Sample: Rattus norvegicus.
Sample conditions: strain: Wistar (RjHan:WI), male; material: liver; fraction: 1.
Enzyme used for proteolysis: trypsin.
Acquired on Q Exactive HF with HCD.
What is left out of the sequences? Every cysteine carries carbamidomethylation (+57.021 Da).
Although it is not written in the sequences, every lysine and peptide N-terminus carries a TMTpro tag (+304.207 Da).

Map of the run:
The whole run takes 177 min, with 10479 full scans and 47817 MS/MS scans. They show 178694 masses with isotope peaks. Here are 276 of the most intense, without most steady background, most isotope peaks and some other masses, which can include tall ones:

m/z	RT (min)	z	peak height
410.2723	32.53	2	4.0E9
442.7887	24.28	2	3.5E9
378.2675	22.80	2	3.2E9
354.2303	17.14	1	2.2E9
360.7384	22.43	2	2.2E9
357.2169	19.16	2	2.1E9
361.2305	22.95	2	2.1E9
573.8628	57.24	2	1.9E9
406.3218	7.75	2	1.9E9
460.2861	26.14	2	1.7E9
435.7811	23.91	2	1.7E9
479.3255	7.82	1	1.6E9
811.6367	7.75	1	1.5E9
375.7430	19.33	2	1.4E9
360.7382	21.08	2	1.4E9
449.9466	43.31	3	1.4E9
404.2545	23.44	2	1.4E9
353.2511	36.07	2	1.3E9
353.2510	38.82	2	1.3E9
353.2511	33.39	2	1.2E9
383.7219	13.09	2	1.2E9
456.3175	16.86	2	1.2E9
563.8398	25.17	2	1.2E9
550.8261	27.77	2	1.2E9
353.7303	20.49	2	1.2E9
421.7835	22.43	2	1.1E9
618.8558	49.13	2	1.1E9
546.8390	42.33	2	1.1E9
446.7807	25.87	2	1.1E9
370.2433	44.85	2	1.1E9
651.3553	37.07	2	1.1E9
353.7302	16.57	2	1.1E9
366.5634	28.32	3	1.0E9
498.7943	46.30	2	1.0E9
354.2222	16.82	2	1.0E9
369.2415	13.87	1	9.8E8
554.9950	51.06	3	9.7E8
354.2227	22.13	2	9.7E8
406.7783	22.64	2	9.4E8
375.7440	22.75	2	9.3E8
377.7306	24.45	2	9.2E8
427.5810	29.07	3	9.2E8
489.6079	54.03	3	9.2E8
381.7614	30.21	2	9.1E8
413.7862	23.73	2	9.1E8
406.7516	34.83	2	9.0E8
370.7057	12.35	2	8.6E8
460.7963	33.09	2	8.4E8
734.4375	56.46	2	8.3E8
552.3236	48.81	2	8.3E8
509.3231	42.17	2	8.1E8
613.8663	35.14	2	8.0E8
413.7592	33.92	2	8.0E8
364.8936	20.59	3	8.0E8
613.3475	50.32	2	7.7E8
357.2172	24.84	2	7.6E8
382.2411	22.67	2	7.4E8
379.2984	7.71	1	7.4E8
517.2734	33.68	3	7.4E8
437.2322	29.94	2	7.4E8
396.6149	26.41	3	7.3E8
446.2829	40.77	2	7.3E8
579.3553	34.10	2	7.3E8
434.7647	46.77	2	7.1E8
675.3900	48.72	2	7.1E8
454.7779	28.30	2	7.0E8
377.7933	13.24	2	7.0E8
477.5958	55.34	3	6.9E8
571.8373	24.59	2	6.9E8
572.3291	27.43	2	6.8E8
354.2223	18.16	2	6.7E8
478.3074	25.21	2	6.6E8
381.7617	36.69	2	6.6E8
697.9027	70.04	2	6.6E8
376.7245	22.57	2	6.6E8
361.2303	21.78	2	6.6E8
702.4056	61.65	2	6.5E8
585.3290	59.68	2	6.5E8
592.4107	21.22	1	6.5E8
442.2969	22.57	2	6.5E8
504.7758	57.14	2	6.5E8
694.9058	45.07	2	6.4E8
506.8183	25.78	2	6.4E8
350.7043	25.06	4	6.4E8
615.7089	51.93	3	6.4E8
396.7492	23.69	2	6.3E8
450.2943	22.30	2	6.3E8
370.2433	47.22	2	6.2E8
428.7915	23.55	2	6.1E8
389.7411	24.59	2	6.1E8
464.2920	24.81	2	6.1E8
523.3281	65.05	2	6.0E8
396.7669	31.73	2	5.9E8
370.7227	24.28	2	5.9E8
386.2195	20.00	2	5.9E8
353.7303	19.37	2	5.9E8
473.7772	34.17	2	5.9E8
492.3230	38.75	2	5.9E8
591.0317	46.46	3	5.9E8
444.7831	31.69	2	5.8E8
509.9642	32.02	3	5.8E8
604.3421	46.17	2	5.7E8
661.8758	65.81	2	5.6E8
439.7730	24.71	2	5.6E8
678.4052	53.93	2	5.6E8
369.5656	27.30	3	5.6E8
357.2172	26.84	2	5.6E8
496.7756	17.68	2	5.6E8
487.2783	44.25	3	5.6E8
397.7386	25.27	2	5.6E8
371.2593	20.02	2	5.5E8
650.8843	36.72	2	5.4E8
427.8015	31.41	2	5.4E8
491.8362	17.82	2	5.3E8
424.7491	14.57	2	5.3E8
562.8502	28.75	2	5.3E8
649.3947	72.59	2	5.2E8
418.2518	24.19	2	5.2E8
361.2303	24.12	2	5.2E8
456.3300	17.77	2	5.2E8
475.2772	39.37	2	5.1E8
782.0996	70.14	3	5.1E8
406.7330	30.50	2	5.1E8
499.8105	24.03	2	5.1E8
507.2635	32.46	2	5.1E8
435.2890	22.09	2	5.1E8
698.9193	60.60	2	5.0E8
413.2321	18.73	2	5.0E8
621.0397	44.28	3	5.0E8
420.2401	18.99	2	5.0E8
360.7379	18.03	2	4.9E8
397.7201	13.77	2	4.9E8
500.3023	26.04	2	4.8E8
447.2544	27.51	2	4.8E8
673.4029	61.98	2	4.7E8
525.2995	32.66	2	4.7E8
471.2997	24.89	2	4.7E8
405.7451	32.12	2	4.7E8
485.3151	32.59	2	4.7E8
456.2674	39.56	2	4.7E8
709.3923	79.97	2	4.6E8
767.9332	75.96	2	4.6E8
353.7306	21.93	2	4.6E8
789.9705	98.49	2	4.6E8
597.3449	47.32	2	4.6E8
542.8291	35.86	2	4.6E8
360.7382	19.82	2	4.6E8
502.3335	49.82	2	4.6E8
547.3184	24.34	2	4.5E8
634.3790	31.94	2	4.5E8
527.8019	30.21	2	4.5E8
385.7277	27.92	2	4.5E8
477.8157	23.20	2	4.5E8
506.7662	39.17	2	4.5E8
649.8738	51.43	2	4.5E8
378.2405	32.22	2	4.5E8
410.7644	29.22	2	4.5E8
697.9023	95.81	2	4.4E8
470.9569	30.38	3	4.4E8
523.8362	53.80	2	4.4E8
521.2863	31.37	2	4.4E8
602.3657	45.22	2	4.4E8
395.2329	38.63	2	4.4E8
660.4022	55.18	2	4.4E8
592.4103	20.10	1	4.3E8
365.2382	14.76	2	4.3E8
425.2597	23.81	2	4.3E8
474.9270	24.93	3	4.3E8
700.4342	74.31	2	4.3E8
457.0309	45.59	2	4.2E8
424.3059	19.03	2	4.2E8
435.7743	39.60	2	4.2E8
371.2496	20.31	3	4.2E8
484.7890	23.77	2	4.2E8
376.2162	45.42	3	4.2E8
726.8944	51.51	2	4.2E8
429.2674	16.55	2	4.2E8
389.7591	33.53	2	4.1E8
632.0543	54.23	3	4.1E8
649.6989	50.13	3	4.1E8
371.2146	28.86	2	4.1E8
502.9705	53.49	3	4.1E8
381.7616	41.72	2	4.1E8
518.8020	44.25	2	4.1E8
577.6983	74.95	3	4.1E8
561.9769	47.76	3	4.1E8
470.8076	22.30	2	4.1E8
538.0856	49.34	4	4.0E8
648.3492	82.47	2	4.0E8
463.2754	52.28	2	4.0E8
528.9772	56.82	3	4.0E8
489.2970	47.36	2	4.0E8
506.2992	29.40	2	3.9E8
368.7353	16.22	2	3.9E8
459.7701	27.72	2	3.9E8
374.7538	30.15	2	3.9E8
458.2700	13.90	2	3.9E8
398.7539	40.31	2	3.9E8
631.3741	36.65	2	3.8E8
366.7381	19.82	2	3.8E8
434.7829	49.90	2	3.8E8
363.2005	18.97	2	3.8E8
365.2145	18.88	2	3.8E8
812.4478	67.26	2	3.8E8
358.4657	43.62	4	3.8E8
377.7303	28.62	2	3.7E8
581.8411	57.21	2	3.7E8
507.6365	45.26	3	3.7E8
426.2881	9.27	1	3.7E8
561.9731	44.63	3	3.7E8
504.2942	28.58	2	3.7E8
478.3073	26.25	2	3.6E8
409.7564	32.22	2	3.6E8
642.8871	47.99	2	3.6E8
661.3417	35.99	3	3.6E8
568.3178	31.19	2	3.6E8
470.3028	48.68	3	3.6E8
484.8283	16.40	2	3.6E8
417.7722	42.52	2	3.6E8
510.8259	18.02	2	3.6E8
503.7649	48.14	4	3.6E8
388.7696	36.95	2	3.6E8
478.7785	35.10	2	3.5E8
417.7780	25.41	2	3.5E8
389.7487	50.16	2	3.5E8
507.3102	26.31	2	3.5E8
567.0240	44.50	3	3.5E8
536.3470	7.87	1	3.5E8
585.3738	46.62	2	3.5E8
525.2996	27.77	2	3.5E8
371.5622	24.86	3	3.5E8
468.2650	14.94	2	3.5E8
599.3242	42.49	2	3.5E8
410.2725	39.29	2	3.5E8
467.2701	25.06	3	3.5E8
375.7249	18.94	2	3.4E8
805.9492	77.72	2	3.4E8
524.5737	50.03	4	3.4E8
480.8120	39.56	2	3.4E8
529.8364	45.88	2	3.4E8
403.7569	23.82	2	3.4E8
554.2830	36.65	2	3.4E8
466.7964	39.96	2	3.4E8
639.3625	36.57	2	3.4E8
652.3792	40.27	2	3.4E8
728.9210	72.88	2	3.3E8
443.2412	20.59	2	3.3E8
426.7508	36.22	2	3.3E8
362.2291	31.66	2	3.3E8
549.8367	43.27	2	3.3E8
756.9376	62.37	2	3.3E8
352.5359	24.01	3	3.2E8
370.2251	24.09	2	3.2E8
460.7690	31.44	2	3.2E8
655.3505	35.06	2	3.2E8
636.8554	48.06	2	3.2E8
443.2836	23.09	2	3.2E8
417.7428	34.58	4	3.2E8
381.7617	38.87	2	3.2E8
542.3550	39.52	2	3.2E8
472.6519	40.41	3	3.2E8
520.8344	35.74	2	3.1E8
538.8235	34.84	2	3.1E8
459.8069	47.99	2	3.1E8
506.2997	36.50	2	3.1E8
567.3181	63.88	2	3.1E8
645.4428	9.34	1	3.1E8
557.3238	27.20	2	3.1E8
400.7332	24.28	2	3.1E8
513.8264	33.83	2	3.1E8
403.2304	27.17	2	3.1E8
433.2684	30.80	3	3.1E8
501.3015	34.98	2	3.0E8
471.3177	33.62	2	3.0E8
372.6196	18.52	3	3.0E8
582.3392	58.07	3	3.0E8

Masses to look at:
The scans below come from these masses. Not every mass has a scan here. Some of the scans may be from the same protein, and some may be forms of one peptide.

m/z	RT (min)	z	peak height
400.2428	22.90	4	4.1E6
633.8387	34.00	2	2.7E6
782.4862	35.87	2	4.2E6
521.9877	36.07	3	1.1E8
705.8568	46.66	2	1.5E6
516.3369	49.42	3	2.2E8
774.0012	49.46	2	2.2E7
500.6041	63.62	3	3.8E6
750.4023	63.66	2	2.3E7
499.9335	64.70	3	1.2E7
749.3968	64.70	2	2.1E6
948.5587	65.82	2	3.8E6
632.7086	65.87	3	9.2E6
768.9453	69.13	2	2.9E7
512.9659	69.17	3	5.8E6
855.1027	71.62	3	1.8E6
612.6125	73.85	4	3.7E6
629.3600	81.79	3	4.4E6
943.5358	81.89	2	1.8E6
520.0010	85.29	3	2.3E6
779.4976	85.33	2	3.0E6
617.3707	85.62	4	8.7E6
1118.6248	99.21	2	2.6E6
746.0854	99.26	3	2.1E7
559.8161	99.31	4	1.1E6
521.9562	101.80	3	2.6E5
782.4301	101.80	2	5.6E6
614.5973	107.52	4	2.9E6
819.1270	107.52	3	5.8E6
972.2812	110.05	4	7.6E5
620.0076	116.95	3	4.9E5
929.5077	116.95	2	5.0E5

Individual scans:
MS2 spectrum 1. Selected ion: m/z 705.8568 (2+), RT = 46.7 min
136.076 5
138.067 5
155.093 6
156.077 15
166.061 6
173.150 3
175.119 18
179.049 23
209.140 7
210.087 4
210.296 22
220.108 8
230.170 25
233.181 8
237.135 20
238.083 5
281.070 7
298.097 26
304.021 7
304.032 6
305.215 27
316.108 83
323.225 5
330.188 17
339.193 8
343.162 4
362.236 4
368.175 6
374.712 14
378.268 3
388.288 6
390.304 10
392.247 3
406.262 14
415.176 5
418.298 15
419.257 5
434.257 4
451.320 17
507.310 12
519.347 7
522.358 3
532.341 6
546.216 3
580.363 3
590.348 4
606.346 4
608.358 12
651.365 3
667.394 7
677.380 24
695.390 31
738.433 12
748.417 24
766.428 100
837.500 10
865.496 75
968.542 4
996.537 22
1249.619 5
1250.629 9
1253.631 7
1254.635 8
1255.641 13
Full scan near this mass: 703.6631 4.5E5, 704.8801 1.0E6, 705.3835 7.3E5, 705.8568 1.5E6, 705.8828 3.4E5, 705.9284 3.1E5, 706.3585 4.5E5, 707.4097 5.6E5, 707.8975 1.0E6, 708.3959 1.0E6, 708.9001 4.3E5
Annotated peaks:
179.049 → y1
316.108 → y2
415.176 → y3
546.216 → y4
406.262 → b1
507.310 → b2
608.358 → b3
695.390 → b4
766.428 → b5
865.496 → b6
996.537 → b7
298.097 → y2-H2O
590.348 → b3-H2O
677.380 → b4-H2O
748.417 → b5-H2O
378.268 → a1
580.363 → a3
667.394 → a4
738.433 → a5
837.500 → a6
968.542 → a7
209.140 → internal VH-CO
237.135 → internal VH
368.175 → internal MVH
305.215 → cleaved tag
Top candidate: TTTSAVMVHC
P(correct): 0.99
From: Carboxylesterase 1D (Ces1d, P16303)

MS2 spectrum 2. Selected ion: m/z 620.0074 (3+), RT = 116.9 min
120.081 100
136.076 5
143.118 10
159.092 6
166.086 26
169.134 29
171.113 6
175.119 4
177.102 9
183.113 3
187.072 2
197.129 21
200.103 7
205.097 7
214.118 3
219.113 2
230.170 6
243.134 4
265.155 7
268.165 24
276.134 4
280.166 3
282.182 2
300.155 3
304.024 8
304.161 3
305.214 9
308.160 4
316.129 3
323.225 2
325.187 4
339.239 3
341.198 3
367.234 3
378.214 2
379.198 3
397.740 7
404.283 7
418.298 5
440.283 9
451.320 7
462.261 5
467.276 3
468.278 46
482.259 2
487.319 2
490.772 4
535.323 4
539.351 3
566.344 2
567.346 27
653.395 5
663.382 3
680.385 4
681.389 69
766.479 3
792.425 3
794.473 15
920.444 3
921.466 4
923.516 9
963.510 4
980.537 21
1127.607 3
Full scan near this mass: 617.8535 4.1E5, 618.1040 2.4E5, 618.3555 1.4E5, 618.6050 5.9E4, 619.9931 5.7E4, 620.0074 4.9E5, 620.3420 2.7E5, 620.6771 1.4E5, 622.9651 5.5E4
Annotated peaks:
166.086 → y1
265.155 → y2
468.278 → b1
567.346 → b2
681.389 → b3
794.473 → b4
923.516 → b5
980.537 → b6
1127.607 → b7
663.382 → b3-H2O
963.510 → b6-NH3
440.283 → a1
539.351 → a2
653.395 → a3
766.479 → a4
143.118 → internal VA-CO
169.134 → internal PV-CO
171.113 → internal VA
177.102 → internal GF-CO
187.072 → internal EG
197.129 → internal PV
200.103 → internal AQ
205.097 → internal GF
214.118 → internal VN
219.113 → internal FA
243.134 → internal LE
268.165 → internal PVA
276.134 → internal GFA
300.155 → internal LEG
325.187 → internal QPV
367.234 → internal PVAV
120.081 → F immonium
136.076 → Y immonium
305.214 → cleaved tag
Top candidate: YVNLEGFAQPVAVF
P(correct): 0.99
From: Carboxylesterase 1D (Ces1d, P16303)

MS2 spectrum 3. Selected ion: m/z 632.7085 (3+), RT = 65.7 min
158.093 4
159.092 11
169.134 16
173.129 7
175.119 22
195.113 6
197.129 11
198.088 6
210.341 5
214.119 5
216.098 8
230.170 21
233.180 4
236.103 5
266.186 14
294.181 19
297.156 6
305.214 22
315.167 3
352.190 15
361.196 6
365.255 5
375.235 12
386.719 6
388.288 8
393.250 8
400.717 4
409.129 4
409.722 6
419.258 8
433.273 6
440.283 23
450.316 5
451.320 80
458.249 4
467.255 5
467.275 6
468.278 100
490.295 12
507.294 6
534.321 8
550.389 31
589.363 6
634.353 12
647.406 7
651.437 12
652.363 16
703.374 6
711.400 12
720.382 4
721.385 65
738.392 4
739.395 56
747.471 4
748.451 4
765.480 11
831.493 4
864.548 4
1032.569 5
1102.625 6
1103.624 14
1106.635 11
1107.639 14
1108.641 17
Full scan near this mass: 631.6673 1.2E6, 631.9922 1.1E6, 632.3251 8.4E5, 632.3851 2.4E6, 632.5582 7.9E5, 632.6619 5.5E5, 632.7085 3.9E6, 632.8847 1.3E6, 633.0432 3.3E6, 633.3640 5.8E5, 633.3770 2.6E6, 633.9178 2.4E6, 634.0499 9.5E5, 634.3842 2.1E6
Annotated peaks:
451.320 → y1
550.389 → y2
651.437 → y3
765.480 → y4
864.548 → y5
468.278 → b1
652.363 → b3
739.395 → b4
1032.569 → b7
747.471 → y4-H2O
748.451 → y4-NH3
634.353 → b3-H2O
721.385 → b4-H2O
440.283 → a1
711.400 → a4
169.134 → internal PV-CO
195.113 → internal PP
197.129 → internal PV
198.088 → internal NT-H2O
214.119 → internal VN
216.098 → internal NT
294.181 → internal PPV
297.156 → internal VNT-H2O
315.167 → internal VNT
393.250 → internal PPVV
507.294 → internal PPVVN
305.214 → cleaved tag
Top candidate: YPSSPPVVNTVK
P(correct): 0.99
From: Carboxylesterase 1D (Ces1d, P16303)

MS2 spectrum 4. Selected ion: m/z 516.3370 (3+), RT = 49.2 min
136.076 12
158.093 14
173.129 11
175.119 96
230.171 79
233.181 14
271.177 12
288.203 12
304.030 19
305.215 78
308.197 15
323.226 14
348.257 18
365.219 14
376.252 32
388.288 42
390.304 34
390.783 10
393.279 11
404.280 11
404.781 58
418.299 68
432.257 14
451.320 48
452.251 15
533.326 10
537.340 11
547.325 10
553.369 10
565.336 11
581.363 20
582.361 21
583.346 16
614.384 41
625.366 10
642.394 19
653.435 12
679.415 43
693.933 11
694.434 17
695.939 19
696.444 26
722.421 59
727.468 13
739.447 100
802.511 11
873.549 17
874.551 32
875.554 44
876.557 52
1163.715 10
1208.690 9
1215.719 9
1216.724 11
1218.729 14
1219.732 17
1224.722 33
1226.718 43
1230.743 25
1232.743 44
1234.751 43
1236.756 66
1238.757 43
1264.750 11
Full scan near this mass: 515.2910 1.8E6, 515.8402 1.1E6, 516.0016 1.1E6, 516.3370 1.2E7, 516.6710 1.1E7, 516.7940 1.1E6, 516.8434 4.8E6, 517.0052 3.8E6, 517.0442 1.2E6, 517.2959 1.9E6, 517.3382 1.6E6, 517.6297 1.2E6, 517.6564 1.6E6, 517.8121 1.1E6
Annotated peaks:
175.119 → y1
288.203 → y2
432.257 → y4
642.394 → y6
739.447 → y7
376.252 → b1
404.781 → b2^2+
158.093 → y1-NH3
271.177 → y2-NH3
625.366 → y6-NH3
722.421 → y7-NH3
348.257 → a1
308.197 → internal PPL
365.219 → internal PPLG
452.251 → internal PPLGS
565.336 → internal PPLGSL
305.215 → cleaved tag
Top candidate: AKPPLGSLR
P(correct): 0.99
From: Carboxylesterase 1D (Ces1d, P16303) (or a close relative)

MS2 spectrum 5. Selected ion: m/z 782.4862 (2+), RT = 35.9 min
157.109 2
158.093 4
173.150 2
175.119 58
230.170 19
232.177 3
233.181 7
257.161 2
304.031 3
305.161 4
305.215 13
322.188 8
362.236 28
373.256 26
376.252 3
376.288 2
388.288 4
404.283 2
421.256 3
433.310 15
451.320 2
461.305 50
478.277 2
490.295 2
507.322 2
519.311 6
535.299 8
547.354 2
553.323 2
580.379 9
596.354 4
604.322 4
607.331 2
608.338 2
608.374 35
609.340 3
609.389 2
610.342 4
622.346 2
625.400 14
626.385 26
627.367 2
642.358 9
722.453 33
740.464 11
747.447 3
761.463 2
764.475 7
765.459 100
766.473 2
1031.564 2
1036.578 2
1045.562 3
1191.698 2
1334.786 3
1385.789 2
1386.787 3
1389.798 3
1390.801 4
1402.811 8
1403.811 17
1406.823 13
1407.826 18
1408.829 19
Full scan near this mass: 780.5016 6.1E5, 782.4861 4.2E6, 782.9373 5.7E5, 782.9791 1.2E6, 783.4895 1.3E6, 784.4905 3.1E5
Annotated peaks:
175.119 → y1
373.256 → y3
642.358 → y6
376.252 → b1
490.295 → b2
1191.698 → b6
596.354 → b6^2+
157.109 → y1-H2O
158.093 → y1-NH3
257.161 → y2-NH3
305.215 → cleaved tag
Top candidate: ANKPGDVVR
P(correct): 0.90
From: Cytosol aminopeptidase (Lap3, Q68FS4)

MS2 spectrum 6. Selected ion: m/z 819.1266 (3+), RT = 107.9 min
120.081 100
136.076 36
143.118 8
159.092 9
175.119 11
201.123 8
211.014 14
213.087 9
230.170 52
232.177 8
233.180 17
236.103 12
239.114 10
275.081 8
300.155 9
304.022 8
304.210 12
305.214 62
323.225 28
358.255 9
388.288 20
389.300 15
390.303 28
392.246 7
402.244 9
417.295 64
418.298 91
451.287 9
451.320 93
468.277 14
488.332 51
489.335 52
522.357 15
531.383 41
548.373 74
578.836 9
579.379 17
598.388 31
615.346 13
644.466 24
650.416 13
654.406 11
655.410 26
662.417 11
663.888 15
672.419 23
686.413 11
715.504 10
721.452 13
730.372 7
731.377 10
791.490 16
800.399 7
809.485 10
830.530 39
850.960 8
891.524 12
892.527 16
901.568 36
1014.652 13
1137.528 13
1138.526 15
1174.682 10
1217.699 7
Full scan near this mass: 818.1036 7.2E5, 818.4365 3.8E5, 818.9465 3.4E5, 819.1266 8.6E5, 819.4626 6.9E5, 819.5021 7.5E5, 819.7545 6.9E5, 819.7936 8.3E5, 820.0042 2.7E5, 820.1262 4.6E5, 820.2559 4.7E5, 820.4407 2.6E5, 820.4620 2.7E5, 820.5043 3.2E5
Annotated peaks:
451.320 → y1
548.373 → y2
662.417 → y3
809.485 → y4
418.298 → b1
531.383 → b2
644.466 → b3
715.504 → b4
830.530 → b5
901.568 → b6
1014.652 → b7
1174.682 → b8
892.527 → y5-H2O
390.303 → a1
239.114 → internal HT
300.155 → internal LAD
120.081 → F immonium
136.076 → Y immonium
305.214 → cleaved tag
Top candidate: LILADALCYAHTFNPK
P(correct): 0.99
From: Cytosol aminopeptidase (Lap3, Q68FS4)

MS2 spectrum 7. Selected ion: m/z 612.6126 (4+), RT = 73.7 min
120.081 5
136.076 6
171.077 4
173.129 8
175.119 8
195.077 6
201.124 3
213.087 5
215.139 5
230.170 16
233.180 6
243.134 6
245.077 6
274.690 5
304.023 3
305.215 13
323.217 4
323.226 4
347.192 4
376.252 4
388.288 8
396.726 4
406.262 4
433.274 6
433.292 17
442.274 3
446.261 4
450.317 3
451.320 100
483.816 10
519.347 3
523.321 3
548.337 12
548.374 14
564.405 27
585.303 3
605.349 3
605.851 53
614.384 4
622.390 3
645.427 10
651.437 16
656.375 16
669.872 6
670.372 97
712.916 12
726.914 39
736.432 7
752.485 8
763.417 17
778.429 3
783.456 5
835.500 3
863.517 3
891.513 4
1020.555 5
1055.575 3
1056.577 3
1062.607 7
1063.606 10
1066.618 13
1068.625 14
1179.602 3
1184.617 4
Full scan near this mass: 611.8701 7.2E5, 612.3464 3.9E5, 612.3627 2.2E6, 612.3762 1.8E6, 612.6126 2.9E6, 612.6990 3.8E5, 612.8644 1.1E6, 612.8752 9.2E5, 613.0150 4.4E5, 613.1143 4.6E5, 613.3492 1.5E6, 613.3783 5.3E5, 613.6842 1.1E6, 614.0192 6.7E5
Annotated peaks:
451.320 → y1
564.405 → y2
651.437 → y3
752.485 → y4
433.274 → b1
433.292 → b2^2+
483.816 → b3^2+
548.337 → b4^2+
605.851 → b5^2+
670.372 → b6^2+
726.914 → b7^2+
783.456 → b8^2+
863.517 → y5-H2O
173.129 → internal SL-CO
201.124 → internal SL
215.139 → internal EL-CO
243.134 → internal EL
245.077 → internal ED
778.429 → internal KTED
305.215 → cleaved tag
Top candidate: QKTEDELLETSLK picked at isotope +1
P(correct): 0.99
From: Carboxylesterase 1D (Ces1d, P16303)

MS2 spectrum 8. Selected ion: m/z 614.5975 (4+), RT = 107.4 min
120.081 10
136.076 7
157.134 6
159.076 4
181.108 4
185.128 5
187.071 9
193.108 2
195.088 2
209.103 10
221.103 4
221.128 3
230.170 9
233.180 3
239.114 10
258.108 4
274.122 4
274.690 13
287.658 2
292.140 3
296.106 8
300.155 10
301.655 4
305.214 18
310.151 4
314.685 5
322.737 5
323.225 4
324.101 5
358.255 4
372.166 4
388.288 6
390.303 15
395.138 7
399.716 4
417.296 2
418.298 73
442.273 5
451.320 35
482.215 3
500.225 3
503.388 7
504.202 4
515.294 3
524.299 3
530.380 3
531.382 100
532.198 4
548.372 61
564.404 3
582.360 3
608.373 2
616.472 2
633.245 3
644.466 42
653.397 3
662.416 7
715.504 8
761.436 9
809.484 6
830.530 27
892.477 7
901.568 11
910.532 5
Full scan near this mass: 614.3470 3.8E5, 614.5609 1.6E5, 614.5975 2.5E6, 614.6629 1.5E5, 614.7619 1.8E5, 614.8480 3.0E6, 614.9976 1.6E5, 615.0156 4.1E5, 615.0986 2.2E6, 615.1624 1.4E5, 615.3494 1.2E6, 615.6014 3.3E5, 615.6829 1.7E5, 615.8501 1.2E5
The same neutral mass as scan 6, in a different charge state and at about the same time. The peaks in common include scan 6's b3, b4, b5, b6, y1, y2, y3 and y4.
Annotated peaks:
451.320 → y1
548.372 → y2
274.690 → y2^2+
662.416 → y3
809.484 → y4
910.532 → y5
524.299 → y6^2+
418.298 → b1
531.382 → b2
644.466 → b3
715.504 → b4
830.530 → b5
901.568 → b6
515.294 → y6-H2O^2+
390.303 → a1
503.388 → a2
616.472 → a3
157.134 → internal LA-CO
159.076 → internal AD-CO
181.108 → internal AH-CO
185.128 → internal LA
187.071 → internal AD
209.103 → internal AH
221.103 → internal HT-H2O
239.114 → internal HT
258.108 → internal ADA
274.122 → internal LC
292.140 → internal AHT-H2O
296.106 → internal CY-CO
300.155 → internal LAD
310.151 → internal AHT
324.101 → internal CY
372.166 → internal YAH
395.138 → internal CYA
500.225 → internal HTFN
532.198 → internal CYAH
120.081 → F immonium
136.076 → Y immonium
305.214 → cleaved tag
Top candidate: LILADALCYAHTFNPK
P(correct): 0.99
From: Cytosol aminopeptidase (Lap3, Q68FS4)

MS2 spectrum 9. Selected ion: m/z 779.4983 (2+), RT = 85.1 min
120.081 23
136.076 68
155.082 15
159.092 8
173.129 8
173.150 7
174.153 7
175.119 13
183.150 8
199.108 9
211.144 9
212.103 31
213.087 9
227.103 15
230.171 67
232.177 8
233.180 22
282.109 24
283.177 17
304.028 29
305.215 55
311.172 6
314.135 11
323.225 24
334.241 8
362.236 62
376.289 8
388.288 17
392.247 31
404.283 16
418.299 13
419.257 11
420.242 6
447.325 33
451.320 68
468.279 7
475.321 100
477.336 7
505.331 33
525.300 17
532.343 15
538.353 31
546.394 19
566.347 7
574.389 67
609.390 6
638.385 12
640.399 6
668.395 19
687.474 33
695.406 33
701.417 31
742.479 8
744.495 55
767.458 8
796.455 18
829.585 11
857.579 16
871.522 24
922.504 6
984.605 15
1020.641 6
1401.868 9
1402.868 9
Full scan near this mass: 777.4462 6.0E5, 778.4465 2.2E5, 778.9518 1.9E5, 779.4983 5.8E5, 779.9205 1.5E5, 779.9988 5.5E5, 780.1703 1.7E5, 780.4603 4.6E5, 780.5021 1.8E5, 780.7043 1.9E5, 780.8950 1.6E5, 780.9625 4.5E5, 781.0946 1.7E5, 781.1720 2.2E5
Annotated peaks:
451.320 → y1
538.353 → y2
701.417 → y3
871.522 → y5
984.605 → y6
362.236 → b1
475.321 → b2
574.389 → b3
687.474 → b4
744.495 → b5
857.579 → b6
1020.641 → b7
334.241 → a1
447.325 → a2
546.394 → a3
829.585 → a6
136.076 → Y immonium
305.215 → cleaved tag
Top candidate: GLVLGIYSK
P(correct): 0.99
From: Cytosol aminopeptidase (Lap3, Q68FS4)

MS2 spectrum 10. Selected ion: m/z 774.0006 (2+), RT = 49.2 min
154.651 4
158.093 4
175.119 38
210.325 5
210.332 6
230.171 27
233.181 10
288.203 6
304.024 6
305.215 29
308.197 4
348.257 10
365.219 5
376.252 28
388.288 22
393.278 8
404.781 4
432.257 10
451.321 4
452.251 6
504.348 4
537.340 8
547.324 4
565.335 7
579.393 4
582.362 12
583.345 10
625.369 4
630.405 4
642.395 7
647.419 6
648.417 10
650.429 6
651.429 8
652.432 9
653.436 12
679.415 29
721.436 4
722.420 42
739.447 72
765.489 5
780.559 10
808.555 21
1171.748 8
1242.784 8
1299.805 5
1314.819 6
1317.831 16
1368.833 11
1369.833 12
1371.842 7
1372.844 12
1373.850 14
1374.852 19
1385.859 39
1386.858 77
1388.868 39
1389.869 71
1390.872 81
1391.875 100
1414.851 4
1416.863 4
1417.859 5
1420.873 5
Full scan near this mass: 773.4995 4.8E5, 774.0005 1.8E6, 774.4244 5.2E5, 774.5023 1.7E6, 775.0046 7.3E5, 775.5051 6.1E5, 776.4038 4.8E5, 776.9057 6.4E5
Same neutral mass as scan 4, at another charge and at about the same time. The peaks in common include scan 4's b1, y1, y2, y4, y6 and y7.
Annotated peaks:
175.119 → y1
288.203 → y2
432.257 → y4
642.395 → y6
739.447 → y7
1171.748 → y8
376.252 → b1
808.555 → b2
630.405 → b7^2+
158.093 → y1-NH3
625.369 → y6-NH3
721.436 → y7-H2O
722.420 → y7-NH3
348.257 → a1
780.559 → a2
765.489 → precursor-NH3^2+
308.197 → internal PPL
365.219 → internal PPLG
452.251 → internal PPLGS
565.335 → internal PPLGSL
305.215 → cleaved tag
Top candidate: AKPPLGSLR
P(correct): 0.99
From: Carboxylesterase 1D (Ces1d, P16303) (or a close relative)

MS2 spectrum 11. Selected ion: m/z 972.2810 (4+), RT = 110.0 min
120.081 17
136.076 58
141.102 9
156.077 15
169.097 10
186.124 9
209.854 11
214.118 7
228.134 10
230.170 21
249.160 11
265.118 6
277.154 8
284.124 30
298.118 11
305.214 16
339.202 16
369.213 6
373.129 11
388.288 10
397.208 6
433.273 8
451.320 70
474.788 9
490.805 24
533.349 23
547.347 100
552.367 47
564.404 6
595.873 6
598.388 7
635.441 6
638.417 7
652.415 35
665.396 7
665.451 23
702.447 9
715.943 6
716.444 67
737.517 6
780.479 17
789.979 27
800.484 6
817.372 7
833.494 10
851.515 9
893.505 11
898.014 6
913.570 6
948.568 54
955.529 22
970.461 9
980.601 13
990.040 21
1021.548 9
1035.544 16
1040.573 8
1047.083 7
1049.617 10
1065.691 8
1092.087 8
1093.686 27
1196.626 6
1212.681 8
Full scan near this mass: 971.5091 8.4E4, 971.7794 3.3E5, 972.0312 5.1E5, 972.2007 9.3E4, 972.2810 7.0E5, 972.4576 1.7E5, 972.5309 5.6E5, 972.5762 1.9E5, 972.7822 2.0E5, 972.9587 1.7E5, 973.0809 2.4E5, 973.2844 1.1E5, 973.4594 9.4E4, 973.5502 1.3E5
Annotated peaks:
451.320 → y1
552.367 → y2
665.451 → y3
780.479 → y4
851.515 → y5
948.568 → y6
474.788 → y6^2+
1049.617 → y7
1212.681 → y8
737.517 → b1
980.601 → b3
490.805 → b3^2+
1093.686 → b4
547.347 → b4^2+
595.873 → b5^2+
652.415 → b6^2+
716.444 → b7^2+
789.979 → b8^2+
833.494 → b9^2+
898.014 → b10^2+
955.529 → b11^2+
1035.544 → b12^2+
1092.087 → b13^2+
1065.691 → a4
141.102 → internal PA-CO
169.097 → internal PA
186.124 → internal NV-CO
214.118 → internal NV
228.134 → internal NI
249.160 → internal LY-CO
265.118 → internal YT
277.154 → internal LY
284.124 → internal PAD
339.202 → internal PLQ
397.208 → internal PADL
120.081 → F immonium
136.076 → Y immonium
305.214 → cleaved tag
Top candidate: KENIPLQFSEDCLYLNVYTPADLTK picked at isotope +2
P(correct): 0.95
From: Carboxylesterase 1D (Ces1d, P16303)

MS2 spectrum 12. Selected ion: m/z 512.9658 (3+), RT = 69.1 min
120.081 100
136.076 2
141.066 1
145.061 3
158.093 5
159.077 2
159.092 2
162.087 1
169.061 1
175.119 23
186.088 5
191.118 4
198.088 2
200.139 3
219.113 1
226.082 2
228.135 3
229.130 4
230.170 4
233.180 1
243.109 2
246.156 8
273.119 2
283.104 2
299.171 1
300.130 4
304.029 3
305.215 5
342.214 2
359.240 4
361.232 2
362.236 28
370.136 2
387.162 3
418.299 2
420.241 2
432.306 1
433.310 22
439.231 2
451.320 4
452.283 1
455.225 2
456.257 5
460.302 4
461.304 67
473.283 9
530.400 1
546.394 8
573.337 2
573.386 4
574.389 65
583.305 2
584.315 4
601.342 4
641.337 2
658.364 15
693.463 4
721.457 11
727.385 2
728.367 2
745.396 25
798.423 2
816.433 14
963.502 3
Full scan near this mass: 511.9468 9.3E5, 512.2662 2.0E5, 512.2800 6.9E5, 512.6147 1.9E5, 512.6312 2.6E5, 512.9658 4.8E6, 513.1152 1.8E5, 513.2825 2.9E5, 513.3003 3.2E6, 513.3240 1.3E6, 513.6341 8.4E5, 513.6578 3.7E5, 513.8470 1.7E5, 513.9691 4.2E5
Annotated peaks:
175.119 → y1
246.156 → y2
359.240 → y3
473.283 → y4
601.342 → y5
658.364 → y6
745.396 → y7
816.433 → y8
963.502 → y9
362.236 → b1
461.304 → b2
574.389 → b3
721.457 → b4
158.093 → y1-NH3
229.130 → y2-NH3
342.214 → y3-NH3
456.257 → y4-NH3
584.315 → y5-NH3
641.337 → y6-NH3
727.385 → y7-H2O
728.367 → y7-NH3
798.423 → y8-H2O
433.310 → a2
546.394 → a3
693.463 → a4
141.066 → internal AS-H2O
145.061 → internal SG
159.077 → internal AS
186.088 → internal GQ
191.118 → internal FA-CO
200.139 → internal NL-CO
219.113 → internal FA
228.135 → internal NL
243.109 → internal QN
273.119 → internal SGQ
299.171 → internal NLA
300.130 → internal GQN
387.162 → internal SGQN
120.081 → F immonium
305.215 → cleaved tag
Top candidate: GVLFASGQNLAR
P(correct): 0.99
From: Cytosol aminopeptidase (Lap3, Q68FS4)

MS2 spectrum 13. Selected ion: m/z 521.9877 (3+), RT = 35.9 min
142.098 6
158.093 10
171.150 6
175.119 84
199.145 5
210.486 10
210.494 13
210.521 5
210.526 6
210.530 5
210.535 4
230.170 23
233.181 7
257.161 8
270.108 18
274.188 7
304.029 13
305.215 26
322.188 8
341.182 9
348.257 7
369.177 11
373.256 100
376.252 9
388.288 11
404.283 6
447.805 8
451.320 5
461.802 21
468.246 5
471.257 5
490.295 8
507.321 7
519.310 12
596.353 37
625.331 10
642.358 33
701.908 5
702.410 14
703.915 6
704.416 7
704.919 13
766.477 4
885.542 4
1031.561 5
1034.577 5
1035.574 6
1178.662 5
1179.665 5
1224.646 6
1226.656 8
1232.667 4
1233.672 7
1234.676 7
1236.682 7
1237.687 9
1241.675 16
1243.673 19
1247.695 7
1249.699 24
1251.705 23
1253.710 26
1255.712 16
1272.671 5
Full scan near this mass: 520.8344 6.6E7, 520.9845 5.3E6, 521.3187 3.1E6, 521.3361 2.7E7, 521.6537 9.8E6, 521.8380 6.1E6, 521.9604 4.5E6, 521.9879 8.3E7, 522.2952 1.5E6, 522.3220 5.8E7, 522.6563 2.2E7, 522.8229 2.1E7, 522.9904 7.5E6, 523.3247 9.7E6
The same neutral mass as scan 5, at another charge and at about the same time. Shared peaks include scan 5's b1, b2, b6^2+, y1, y3 and y6.
Annotated peaks:
175.119 → y1
274.188 → y2
373.256 → y3
642.358 → y6
376.252 → b1
490.295 → b2
461.802 → b3^2+
596.353 → b6^2+
158.093 → y1-NH3
257.161 → y2-NH3
471.257 → y4-NH3
625.331 → y6-NH3
348.257 → a1
171.150 → internal VV-CO
199.145 → internal VV
270.108 → internal PGD
369.177 → internal PGDV
468.246 → internal PGDVV
702.410 → internal KPGD
305.215 → cleaved tag
Top candidate: ANKPGDVVR
P(correct): 0.99
From: Cytosol aminopeptidase (Lap3, Q68FS4)

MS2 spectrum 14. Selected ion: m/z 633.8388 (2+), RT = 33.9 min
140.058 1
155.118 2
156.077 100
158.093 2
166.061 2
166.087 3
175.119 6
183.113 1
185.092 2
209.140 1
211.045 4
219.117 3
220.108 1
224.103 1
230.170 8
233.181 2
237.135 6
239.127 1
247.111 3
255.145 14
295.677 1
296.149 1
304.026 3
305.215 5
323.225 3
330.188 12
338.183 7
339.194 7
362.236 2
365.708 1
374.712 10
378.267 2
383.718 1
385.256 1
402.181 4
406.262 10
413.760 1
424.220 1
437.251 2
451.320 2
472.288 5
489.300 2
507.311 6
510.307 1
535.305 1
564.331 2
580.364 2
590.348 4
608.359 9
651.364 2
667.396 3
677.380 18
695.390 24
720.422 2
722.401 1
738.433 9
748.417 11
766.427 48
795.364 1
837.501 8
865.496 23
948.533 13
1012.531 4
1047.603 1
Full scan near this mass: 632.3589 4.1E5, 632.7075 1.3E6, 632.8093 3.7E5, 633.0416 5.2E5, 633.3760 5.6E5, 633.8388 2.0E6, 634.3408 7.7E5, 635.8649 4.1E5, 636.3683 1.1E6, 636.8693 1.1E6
Against scan 1, the neutral mass is about 144.04 Da lighter. The peaks in common include that scan's b1, b2, b3, b4, b5 and b6. Shifted by that mass: that scan's y4 to 402.181 (y3 here).
Annotated peaks:
156.077 → y1
255.145 → y2
402.181 → y3
406.262 → b1
507.311 → b2
608.359 → b3
695.390 → b4
766.427 → b5
865.496 → b6
1012.531 → b7
237.135 → y2-H2O
338.183 → y3-CH4SO
437.251 → y4-CH4SO
489.300 → b2-H2O
590.348 → b3-H2O
677.380 → b4-H2O
748.417 → b5-H2O
948.533 → b7-CH4SO
1047.603 → b8-CH4SO
378.267 → a1
580.364 → a3
667.396 → a4
738.433 → a5
837.501 → a6
219.117 → internal VM[+15.9949]-CO
247.111 → internal VM[+15.9949]
305.215 → cleaved tag
Top candidate: TTTSAVM[+15.9949]VH
P(correct): 0.99
From: Carboxylesterase 1D (Ces1d, P16303)

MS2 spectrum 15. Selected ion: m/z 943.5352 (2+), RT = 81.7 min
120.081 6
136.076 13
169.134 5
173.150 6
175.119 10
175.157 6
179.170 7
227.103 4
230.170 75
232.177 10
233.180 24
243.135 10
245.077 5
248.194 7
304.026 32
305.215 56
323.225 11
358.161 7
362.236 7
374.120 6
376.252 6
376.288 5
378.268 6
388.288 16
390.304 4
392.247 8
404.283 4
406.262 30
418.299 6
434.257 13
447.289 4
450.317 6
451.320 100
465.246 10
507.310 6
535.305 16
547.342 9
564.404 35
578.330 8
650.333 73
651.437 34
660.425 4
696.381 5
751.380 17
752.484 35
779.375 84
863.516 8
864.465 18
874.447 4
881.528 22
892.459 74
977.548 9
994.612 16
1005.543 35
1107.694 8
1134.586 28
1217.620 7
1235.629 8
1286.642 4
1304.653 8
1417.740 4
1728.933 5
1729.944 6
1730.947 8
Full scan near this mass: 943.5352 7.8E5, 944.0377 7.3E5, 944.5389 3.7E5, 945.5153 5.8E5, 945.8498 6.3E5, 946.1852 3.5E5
Annotated peaks:
451.320 → y1
564.404 → y2
651.437 → y3
752.484 → y4
881.528 → y5
994.612 → y6
1107.694 → y7
406.262 → b1
535.305 → b2
650.333 → b3
779.375 → b4
892.459 → b5
1005.543 → b6
1134.586 → b7
1235.629 → b8
863.516 → y5-H2O
874.447 → b5-H2O
1217.620 → b8-H2O
1304.653 → b9-H2O
1417.740 → b10-H2O
378.268 → a1
507.310 → a2
751.380 → a4
864.465 → a5
977.548 → a6
243.135 → internal EL
245.077 → internal ED
358.161 → internal DEL
374.120 → internal EDE
305.215 → cleaved tag
Top candidate: TEDELLETSLK
P(correct): 0.99
From: Carboxylesterase 1D (Ces1d, P16303)

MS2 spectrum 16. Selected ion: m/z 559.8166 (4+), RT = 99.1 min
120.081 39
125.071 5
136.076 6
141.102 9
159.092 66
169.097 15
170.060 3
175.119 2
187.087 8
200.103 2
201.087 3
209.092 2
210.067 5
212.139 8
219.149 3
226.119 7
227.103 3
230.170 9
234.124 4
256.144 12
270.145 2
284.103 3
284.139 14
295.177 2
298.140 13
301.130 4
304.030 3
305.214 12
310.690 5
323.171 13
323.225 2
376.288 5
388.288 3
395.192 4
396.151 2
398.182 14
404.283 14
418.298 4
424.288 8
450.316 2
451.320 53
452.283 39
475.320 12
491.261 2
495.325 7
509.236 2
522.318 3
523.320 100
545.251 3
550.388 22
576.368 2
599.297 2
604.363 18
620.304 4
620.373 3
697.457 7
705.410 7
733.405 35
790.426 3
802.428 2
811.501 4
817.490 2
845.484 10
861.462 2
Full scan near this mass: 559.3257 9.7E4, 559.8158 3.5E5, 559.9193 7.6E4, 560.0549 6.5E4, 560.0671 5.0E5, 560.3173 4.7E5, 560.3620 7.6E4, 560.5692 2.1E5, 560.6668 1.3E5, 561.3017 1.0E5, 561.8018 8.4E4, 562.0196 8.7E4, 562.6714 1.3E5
Annotated peaks:
451.320 → y1
550.388 → y2
697.457 → y3
811.501 → y4
452.283 → b1
523.320 → b2
620.373 → b3
845.484 → b5
424.288 → a1
495.325 → a2
817.490 → a5
141.102 → internal AP-CO
169.097 → internal AP
201.087 → internal AE
209.092 → internal EP-H2O
226.119 → internal PQ
227.103 → internal EP
256.144 → internal PW-CO
284.139 → internal PW
298.140 → internal PAE
301.130 → internal WN
323.171 → internal PPQ
395.192 → internal PAEP
398.182 → internal PWN
491.261 → internal PPQPA
545.251 → internal PWNF
620.304 → internal PPQPAE
120.081 → F immonium
159.092 → W immonium
305.214 → cleaved tag
Top candidate: FAPPQPAEPWNFVK
P(correct): 0.99
From: Carboxylesterase 1D (Ces1d, P16303)

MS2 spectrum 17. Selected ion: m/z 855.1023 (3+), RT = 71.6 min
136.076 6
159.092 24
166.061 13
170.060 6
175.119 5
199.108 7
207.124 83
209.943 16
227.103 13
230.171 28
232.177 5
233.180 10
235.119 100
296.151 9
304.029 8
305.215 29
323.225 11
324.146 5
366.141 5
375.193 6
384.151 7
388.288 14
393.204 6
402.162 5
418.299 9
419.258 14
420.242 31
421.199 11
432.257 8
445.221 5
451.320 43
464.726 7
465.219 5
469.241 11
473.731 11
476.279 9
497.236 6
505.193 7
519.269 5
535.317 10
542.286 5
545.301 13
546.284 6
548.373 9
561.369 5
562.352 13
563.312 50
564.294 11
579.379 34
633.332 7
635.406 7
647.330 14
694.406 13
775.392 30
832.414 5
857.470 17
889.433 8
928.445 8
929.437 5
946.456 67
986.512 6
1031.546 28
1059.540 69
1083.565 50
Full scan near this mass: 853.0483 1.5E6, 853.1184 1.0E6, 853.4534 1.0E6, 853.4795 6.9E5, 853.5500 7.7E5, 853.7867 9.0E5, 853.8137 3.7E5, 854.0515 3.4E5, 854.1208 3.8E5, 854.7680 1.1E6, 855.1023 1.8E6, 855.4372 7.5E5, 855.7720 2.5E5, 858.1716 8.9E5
Annotated peaks:
451.320 → y1
579.379 → y2
694.406 → y3
857.470 → y4
986.512 → y5
1083.565 → y6
542.286 → y6^2+
419.258 → b1
476.279 → b2
563.312 → b3
775.392 → b5
832.414 → b6
889.433 → b7
946.456 → b8
1059.540 → b9
647.330 → b11^2+
561.369 → y2-H2O
562.352 → y2-NH3
545.301 → b3-H2O
546.284 → b3-NH3
928.445 → b8-H2O
929.437 → b8-NH3
535.317 → a3
1031.546 → a9
199.108 → internal PE-CO
207.124 → internal PH-CO
227.103 → internal PE
235.119 → internal PH
296.151 → internal HW-CO
324.146 → internal HW
384.151 → internal PN[+0.9840]GGG
421.199 → internal PHW
497.236 → internal PN[+0.9840]GGGL
505.193 → internal PEYD
136.076 → Y immonium
159.092 → W immonium
305.215 → cleaved tag
Top candidate: NGSPN[+0.9840]GGGLPHWPEYDQK picked at isotope +1
P(correct): 0.90
From: a variant or close relative of Carboxylesterase 1D (Ces1d, P16303)

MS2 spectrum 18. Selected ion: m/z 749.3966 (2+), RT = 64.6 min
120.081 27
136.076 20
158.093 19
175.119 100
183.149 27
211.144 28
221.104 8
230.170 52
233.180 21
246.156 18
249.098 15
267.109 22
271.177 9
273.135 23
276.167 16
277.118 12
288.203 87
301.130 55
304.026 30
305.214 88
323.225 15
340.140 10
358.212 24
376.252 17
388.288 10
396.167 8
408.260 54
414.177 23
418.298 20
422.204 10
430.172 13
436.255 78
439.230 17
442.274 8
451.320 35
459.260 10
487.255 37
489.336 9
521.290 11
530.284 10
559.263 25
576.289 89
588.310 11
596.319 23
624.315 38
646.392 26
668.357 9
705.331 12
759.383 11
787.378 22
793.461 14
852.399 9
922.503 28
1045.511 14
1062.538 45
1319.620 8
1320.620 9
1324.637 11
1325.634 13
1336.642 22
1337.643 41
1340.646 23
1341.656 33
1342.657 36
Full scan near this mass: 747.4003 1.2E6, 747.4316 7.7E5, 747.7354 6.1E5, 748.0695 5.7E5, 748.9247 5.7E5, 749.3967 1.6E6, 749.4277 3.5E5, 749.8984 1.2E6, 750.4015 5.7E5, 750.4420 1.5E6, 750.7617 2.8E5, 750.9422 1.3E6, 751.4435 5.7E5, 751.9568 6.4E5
Annotated peaks:
175.119 → y1
276.167 → y2
439.230 → y3
576.289 → y4
705.331 → y5
852.399 → y6
1062.538 → y8
436.255 → b1
646.392 → b3
793.461 → b4
922.503 → b5
530.284 → b6^2+
158.093 → y1-NH3
422.204 → y3-NH3
559.263 → y4-NH3
1045.511 → y8-NH3
408.260 → a1
358.212 → internal PLF
396.167 → internal FEH-H2O
414.177 → internal FEH
430.172 → internal EHY
487.255 → internal PLFE
624.315 → internal PLFEH
787.378 → internal PLFEHY
120.081 → F immonium
136.076 → Y immonium
305.214 → cleaved tag
Top candidate: MPLFEHYTR
P(correct): 0.99
From: Cytosol aminopeptidase (Lap3, Q68FS4)

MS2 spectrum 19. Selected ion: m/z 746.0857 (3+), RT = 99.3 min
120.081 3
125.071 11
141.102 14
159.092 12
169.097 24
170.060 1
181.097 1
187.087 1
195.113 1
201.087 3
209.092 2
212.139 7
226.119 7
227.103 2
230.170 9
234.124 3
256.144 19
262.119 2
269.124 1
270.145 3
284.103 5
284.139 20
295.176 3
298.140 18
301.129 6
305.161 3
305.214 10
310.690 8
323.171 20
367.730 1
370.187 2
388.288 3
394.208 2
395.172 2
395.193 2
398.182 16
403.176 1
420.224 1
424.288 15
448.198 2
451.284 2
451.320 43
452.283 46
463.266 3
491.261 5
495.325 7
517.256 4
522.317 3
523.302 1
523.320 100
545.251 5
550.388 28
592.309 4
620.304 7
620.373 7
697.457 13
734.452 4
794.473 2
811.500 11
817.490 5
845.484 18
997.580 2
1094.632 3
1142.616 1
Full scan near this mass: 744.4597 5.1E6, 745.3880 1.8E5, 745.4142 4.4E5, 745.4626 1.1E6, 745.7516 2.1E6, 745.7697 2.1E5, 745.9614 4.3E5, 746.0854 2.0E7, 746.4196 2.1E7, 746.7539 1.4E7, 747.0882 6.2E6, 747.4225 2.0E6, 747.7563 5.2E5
Same neutral mass as scan 16, in a different charge state and at about the same time. The peaks in common include scan 16's b1, b2, b3, b5, y1, y2, y3 and y4.
Annotated peaks:
451.320 → y1
550.388 → y2
697.457 → y3
811.500 → y4
997.580 → y5
1094.632 → y6
452.283 → b1
523.320 → b2
620.373 → b3
845.484 → b5
1142.616 → b8
794.473 → y4-NH3
424.288 → a1
495.325 → a2
817.490 → a5
141.102 → internal AP-CO
169.097 → internal AP
195.113 → internal PP
201.087 → internal AE
209.092 → internal EP-H2O
226.119 → internal PQ
227.103 → internal EP
234.124 → internal NF-CO
256.144 → internal PW-CO
262.119 → internal NF
284.139 → internal PW
298.140 → internal PAE
301.129 → internal WN
323.171 → internal PPQ
394.208 → internal APPQ
395.193 → internal PAEP
398.182 → internal PWN
420.224 → internal PPQP
448.198 → internal WNF
491.261 → internal PPQPA
545.251 → internal PWNF
620.304 → internal PPQPAE
120.081 → F immonium
159.092 → W immonium
305.214 → cleaved tag
Top candidate: FAPPQPAEPWNFVK
P(correct): 0.99
From: Carboxylesterase 1D (Ces1d, P16303)

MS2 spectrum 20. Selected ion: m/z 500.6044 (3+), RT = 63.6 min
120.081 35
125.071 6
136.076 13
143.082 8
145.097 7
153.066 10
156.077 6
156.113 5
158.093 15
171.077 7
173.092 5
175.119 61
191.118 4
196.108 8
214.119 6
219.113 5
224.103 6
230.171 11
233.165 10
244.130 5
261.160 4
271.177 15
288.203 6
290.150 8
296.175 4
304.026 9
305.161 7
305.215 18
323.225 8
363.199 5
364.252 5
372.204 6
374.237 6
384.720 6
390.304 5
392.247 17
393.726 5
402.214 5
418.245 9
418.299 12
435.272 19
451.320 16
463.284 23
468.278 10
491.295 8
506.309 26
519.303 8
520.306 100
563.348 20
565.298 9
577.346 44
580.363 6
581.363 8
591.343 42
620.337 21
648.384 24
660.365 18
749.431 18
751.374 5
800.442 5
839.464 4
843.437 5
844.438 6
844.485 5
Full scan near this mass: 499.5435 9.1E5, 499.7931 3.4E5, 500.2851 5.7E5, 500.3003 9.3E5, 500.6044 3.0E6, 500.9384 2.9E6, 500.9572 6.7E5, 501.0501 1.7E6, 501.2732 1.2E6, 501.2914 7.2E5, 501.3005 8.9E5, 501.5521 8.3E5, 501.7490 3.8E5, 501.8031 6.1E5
Annotated peaks:
175.119 → y1
288.203 → y2
435.272 → y3
506.309 → y4
577.346 → y5
648.384 → y6
749.431 → y7
392.247 → b1
463.284 → b2
520.306 → b3
591.343 → b4
751.374 → b5
158.093 → y1-NH3
271.177 → y2-NH3
418.245 → y3-NH3
364.252 → a1
563.348 → a4
143.082 → internal AA
145.097 → internal TA-CO
173.092 → internal TA
191.118 → internal AF-CO
214.119 → internal AAA
219.113 → internal AF
233.165 → internal FL-CO
244.130 → internal TAA
261.160 → internal FL
290.150 → internal AAF
120.081 → F immonium
305.215 → cleaved tag
Top candidate: SAGACTAAAFLR
P(correct): 0.99
From: Cytosol aminopeptidase (Lap3, Q68FS4)

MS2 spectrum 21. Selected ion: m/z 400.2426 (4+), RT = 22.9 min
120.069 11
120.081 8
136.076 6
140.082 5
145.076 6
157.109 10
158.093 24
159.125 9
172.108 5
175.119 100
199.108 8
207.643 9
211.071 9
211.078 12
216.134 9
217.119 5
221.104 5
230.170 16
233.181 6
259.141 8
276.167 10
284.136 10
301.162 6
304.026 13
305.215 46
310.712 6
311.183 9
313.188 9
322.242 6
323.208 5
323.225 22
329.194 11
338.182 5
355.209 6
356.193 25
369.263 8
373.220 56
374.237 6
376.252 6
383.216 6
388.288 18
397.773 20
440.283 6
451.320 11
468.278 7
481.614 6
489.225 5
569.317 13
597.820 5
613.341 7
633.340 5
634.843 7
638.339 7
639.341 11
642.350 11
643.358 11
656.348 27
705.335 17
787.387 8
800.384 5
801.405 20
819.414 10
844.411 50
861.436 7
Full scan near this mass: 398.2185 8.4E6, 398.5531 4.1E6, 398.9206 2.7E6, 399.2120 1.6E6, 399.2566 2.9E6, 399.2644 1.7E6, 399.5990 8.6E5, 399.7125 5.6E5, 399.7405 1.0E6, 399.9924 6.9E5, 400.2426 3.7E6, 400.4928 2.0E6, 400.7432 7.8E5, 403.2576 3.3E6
Annotated peaks:
175.119 → y1
276.167 → y2
373.220 → y3
861.436 → y8
369.263 → b1^2+
397.773 → b2^2+
157.109 → y1-H2O
158.093 → y1-NH3
259.141 → y2-NH3
355.209 → y3-H2O
356.193 → y3-NH3
569.317 → y5-NH3
656.348 → y6-NH3
787.387 → y7-NH3
844.411 → y8-NH3
199.108 → internal PT
301.162 → internal SGR
311.183 → internal GRP
305.215 → cleaved tag
Top candidate: KGMSGRPTR
P(correct): 0.99
From: Cytosol aminopeptidase (Lap3, Q68FS4)

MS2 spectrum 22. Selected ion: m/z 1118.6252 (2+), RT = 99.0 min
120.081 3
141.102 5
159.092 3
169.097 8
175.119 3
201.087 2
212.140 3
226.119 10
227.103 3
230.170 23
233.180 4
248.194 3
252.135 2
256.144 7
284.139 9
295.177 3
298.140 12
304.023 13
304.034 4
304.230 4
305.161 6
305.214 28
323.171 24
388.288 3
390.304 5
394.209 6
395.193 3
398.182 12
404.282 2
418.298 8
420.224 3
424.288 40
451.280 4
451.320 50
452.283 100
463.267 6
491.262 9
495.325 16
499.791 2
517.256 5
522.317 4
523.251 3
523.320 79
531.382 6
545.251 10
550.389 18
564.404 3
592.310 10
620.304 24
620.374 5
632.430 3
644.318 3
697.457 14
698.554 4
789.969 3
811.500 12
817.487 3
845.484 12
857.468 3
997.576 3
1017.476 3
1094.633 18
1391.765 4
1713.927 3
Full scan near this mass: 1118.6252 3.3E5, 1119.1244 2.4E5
Same neutral mass as scan 19, at another charge and at about the same time. Shared peaks include scan 19's b3, b5, y1, y2, y3, y4, y5 and y6.
Annotated peaks:
451.320 → y1
550.389 → y2
697.457 → y3
811.500 → y4
997.576 → y5
1094.633 → y6
1391.765 → y9
1713.927 → y12
857.468 → y12^2+
452.283 → b1
523.320 → b2
620.374 → b3
845.484 → b5
424.288 → a1
495.325 → a2
817.487 → a5
141.102 → internal AP-CO
169.097 → internal AP
201.087 → internal AE
226.119 → internal PQ
227.103 → internal EP
256.144 → internal PW-CO
284.139 → internal PW
298.140 → internal PAE
323.171 → internal PPQ
394.209 → internal APPQ
395.193 → internal PAEP
398.182 → internal PWN
420.224 → internal PPQP
491.262 → internal PPQPA
523.251 → internal PQPAE
545.251 → internal PWNF
620.304 → internal PPQPAE
644.318 → internal PWNFV
120.081 → F immonium
159.092 → W immonium
305.214 → cleaved tag
Top candidate: FAPPQPAEPWNFVK
P(correct): 0.99
From: Carboxylesterase 1D (Ces1d, P16303)

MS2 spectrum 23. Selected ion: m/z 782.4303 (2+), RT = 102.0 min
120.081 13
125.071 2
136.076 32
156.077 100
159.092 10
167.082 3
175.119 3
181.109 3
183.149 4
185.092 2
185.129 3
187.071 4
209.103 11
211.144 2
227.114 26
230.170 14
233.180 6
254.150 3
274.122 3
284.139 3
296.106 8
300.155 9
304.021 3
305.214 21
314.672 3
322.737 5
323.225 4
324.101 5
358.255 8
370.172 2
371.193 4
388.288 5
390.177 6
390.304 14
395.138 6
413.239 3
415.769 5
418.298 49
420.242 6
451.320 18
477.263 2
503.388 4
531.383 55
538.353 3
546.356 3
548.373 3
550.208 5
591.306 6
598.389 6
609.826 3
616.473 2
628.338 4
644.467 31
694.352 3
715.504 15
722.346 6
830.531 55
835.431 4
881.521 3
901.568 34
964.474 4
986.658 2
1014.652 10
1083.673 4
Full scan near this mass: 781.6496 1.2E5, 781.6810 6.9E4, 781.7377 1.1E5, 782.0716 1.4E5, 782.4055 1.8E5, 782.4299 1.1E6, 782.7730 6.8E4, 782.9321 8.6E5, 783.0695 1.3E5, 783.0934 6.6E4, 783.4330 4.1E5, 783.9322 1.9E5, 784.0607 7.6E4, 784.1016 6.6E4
Relative to scan 6, the neutral mass is about 891.51 Da lighter. The peaks in common include scan 6's b1, b2, b3, b4, b5, b6 and b7.
Annotated peaks:
156.077 → y1
227.114 → y2
390.177 → y3
550.208 → y4
418.298 → b1
531.383 → b2
644.467 → b3
715.504 → b4
830.531 → b5
901.568 → b6
1014.652 → b7
209.103 → y2-H2O
390.304 → a1
503.388 → a2
616.473 → a3
986.658 → a7
185.129 → internal LA
187.071 → internal AD
274.122 → internal LC
296.106 → internal CY-CO
300.155 → internal LAD
324.101 → internal CY
371.193 → internal LADA
395.138 → internal CYA
413.239 → internal ILAD
136.076 → Y immonium
305.214 → cleaved tag
Top candidate: LILADALCYAH
P(correct): 0.99
From: Cytosol aminopeptidase (Lap3, Q68FS4)

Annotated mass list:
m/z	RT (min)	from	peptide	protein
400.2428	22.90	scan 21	KGMSGRPTR	Lap3
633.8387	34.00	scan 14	TTTSAVM[+15.9949]VH	Ces1d
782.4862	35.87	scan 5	ANKPGDVVR	Lap3
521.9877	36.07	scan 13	ANKPGDVVR	Lap3
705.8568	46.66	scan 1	TTTSAVMVHC	Ces1d
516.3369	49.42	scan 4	AKPPLGSLR	Ces1d (or a close relative)
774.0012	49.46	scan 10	AKPPLGSLR	Ces1d (or a close relative)
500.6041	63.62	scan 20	SAGACTAAAFLR	Lap3
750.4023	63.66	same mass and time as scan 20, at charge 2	SAGACTAAAFLR	Lap3
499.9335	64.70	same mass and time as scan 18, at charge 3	MPLFEHYTR	Lap3
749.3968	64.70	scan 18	MPLFEHYTR	Lap3
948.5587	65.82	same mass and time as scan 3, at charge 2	YPSSPPVVNTVK	Ces1d
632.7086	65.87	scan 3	YPSSPPVVNTVK	Ces1d
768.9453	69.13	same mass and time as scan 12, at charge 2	GVLFASGQNLAR	Lap3
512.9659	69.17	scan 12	GVLFASGQNLAR	Lap3
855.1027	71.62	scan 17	NGSPN[+0.9840]GGGLPHWPEYDQK picked at isotope +1	a variant or close relative of Ces1d
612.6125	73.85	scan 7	QKTEDELLETSLK picked at isotope +1	Ces1d
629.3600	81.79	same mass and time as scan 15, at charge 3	TEDELLETSLK	Ces1d
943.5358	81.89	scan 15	TEDELLETSLK	Ces1d
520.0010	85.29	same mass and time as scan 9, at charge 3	GLVLGIYSK	Lap3
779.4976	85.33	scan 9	GLVLGIYSK	Lap3
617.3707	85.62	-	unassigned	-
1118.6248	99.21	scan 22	FAPPQPAEPWNFVK	Ces1d
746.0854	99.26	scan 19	FAPPQPAEPWNFVK	Ces1d
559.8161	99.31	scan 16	FAPPQPAEPWNFVK	Ces1d
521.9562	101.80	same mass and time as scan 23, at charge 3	LILADALCYAH	Lap3
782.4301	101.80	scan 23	LILADALCYAH	Lap3
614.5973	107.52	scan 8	LILADALCYAHTFNPK	Lap3
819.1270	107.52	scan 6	LILADALCYAHTFNPK	Lap3
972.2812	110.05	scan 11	KENIPLQFSEDCLYLNVYTPADLTK picked at isotope +2	Ces1d
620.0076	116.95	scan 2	YVNLEGFAQPVAVF	Ces1d
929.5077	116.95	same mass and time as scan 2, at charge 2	YVNLEGFAQPVAVF	Ces1d

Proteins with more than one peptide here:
- Scans 1, 2, 3, 4, 7, 10, 11, 14, 15, 16, 17, 19 and 22: 10 peptides of Carboxylesterase 1D (Ces1d, P16303) or of its close relatives.
- Scans 5, 6, 8, 9, 12, 13, 18, 20, 21 and 23: 8 peptides of Cytosol aminopeptidase (Lap3, Q68FS4). These scans cover residues 35-43, 189-200, 343-351, 369-384, 432-440, 458-469 and 497-505 of its 519 residues.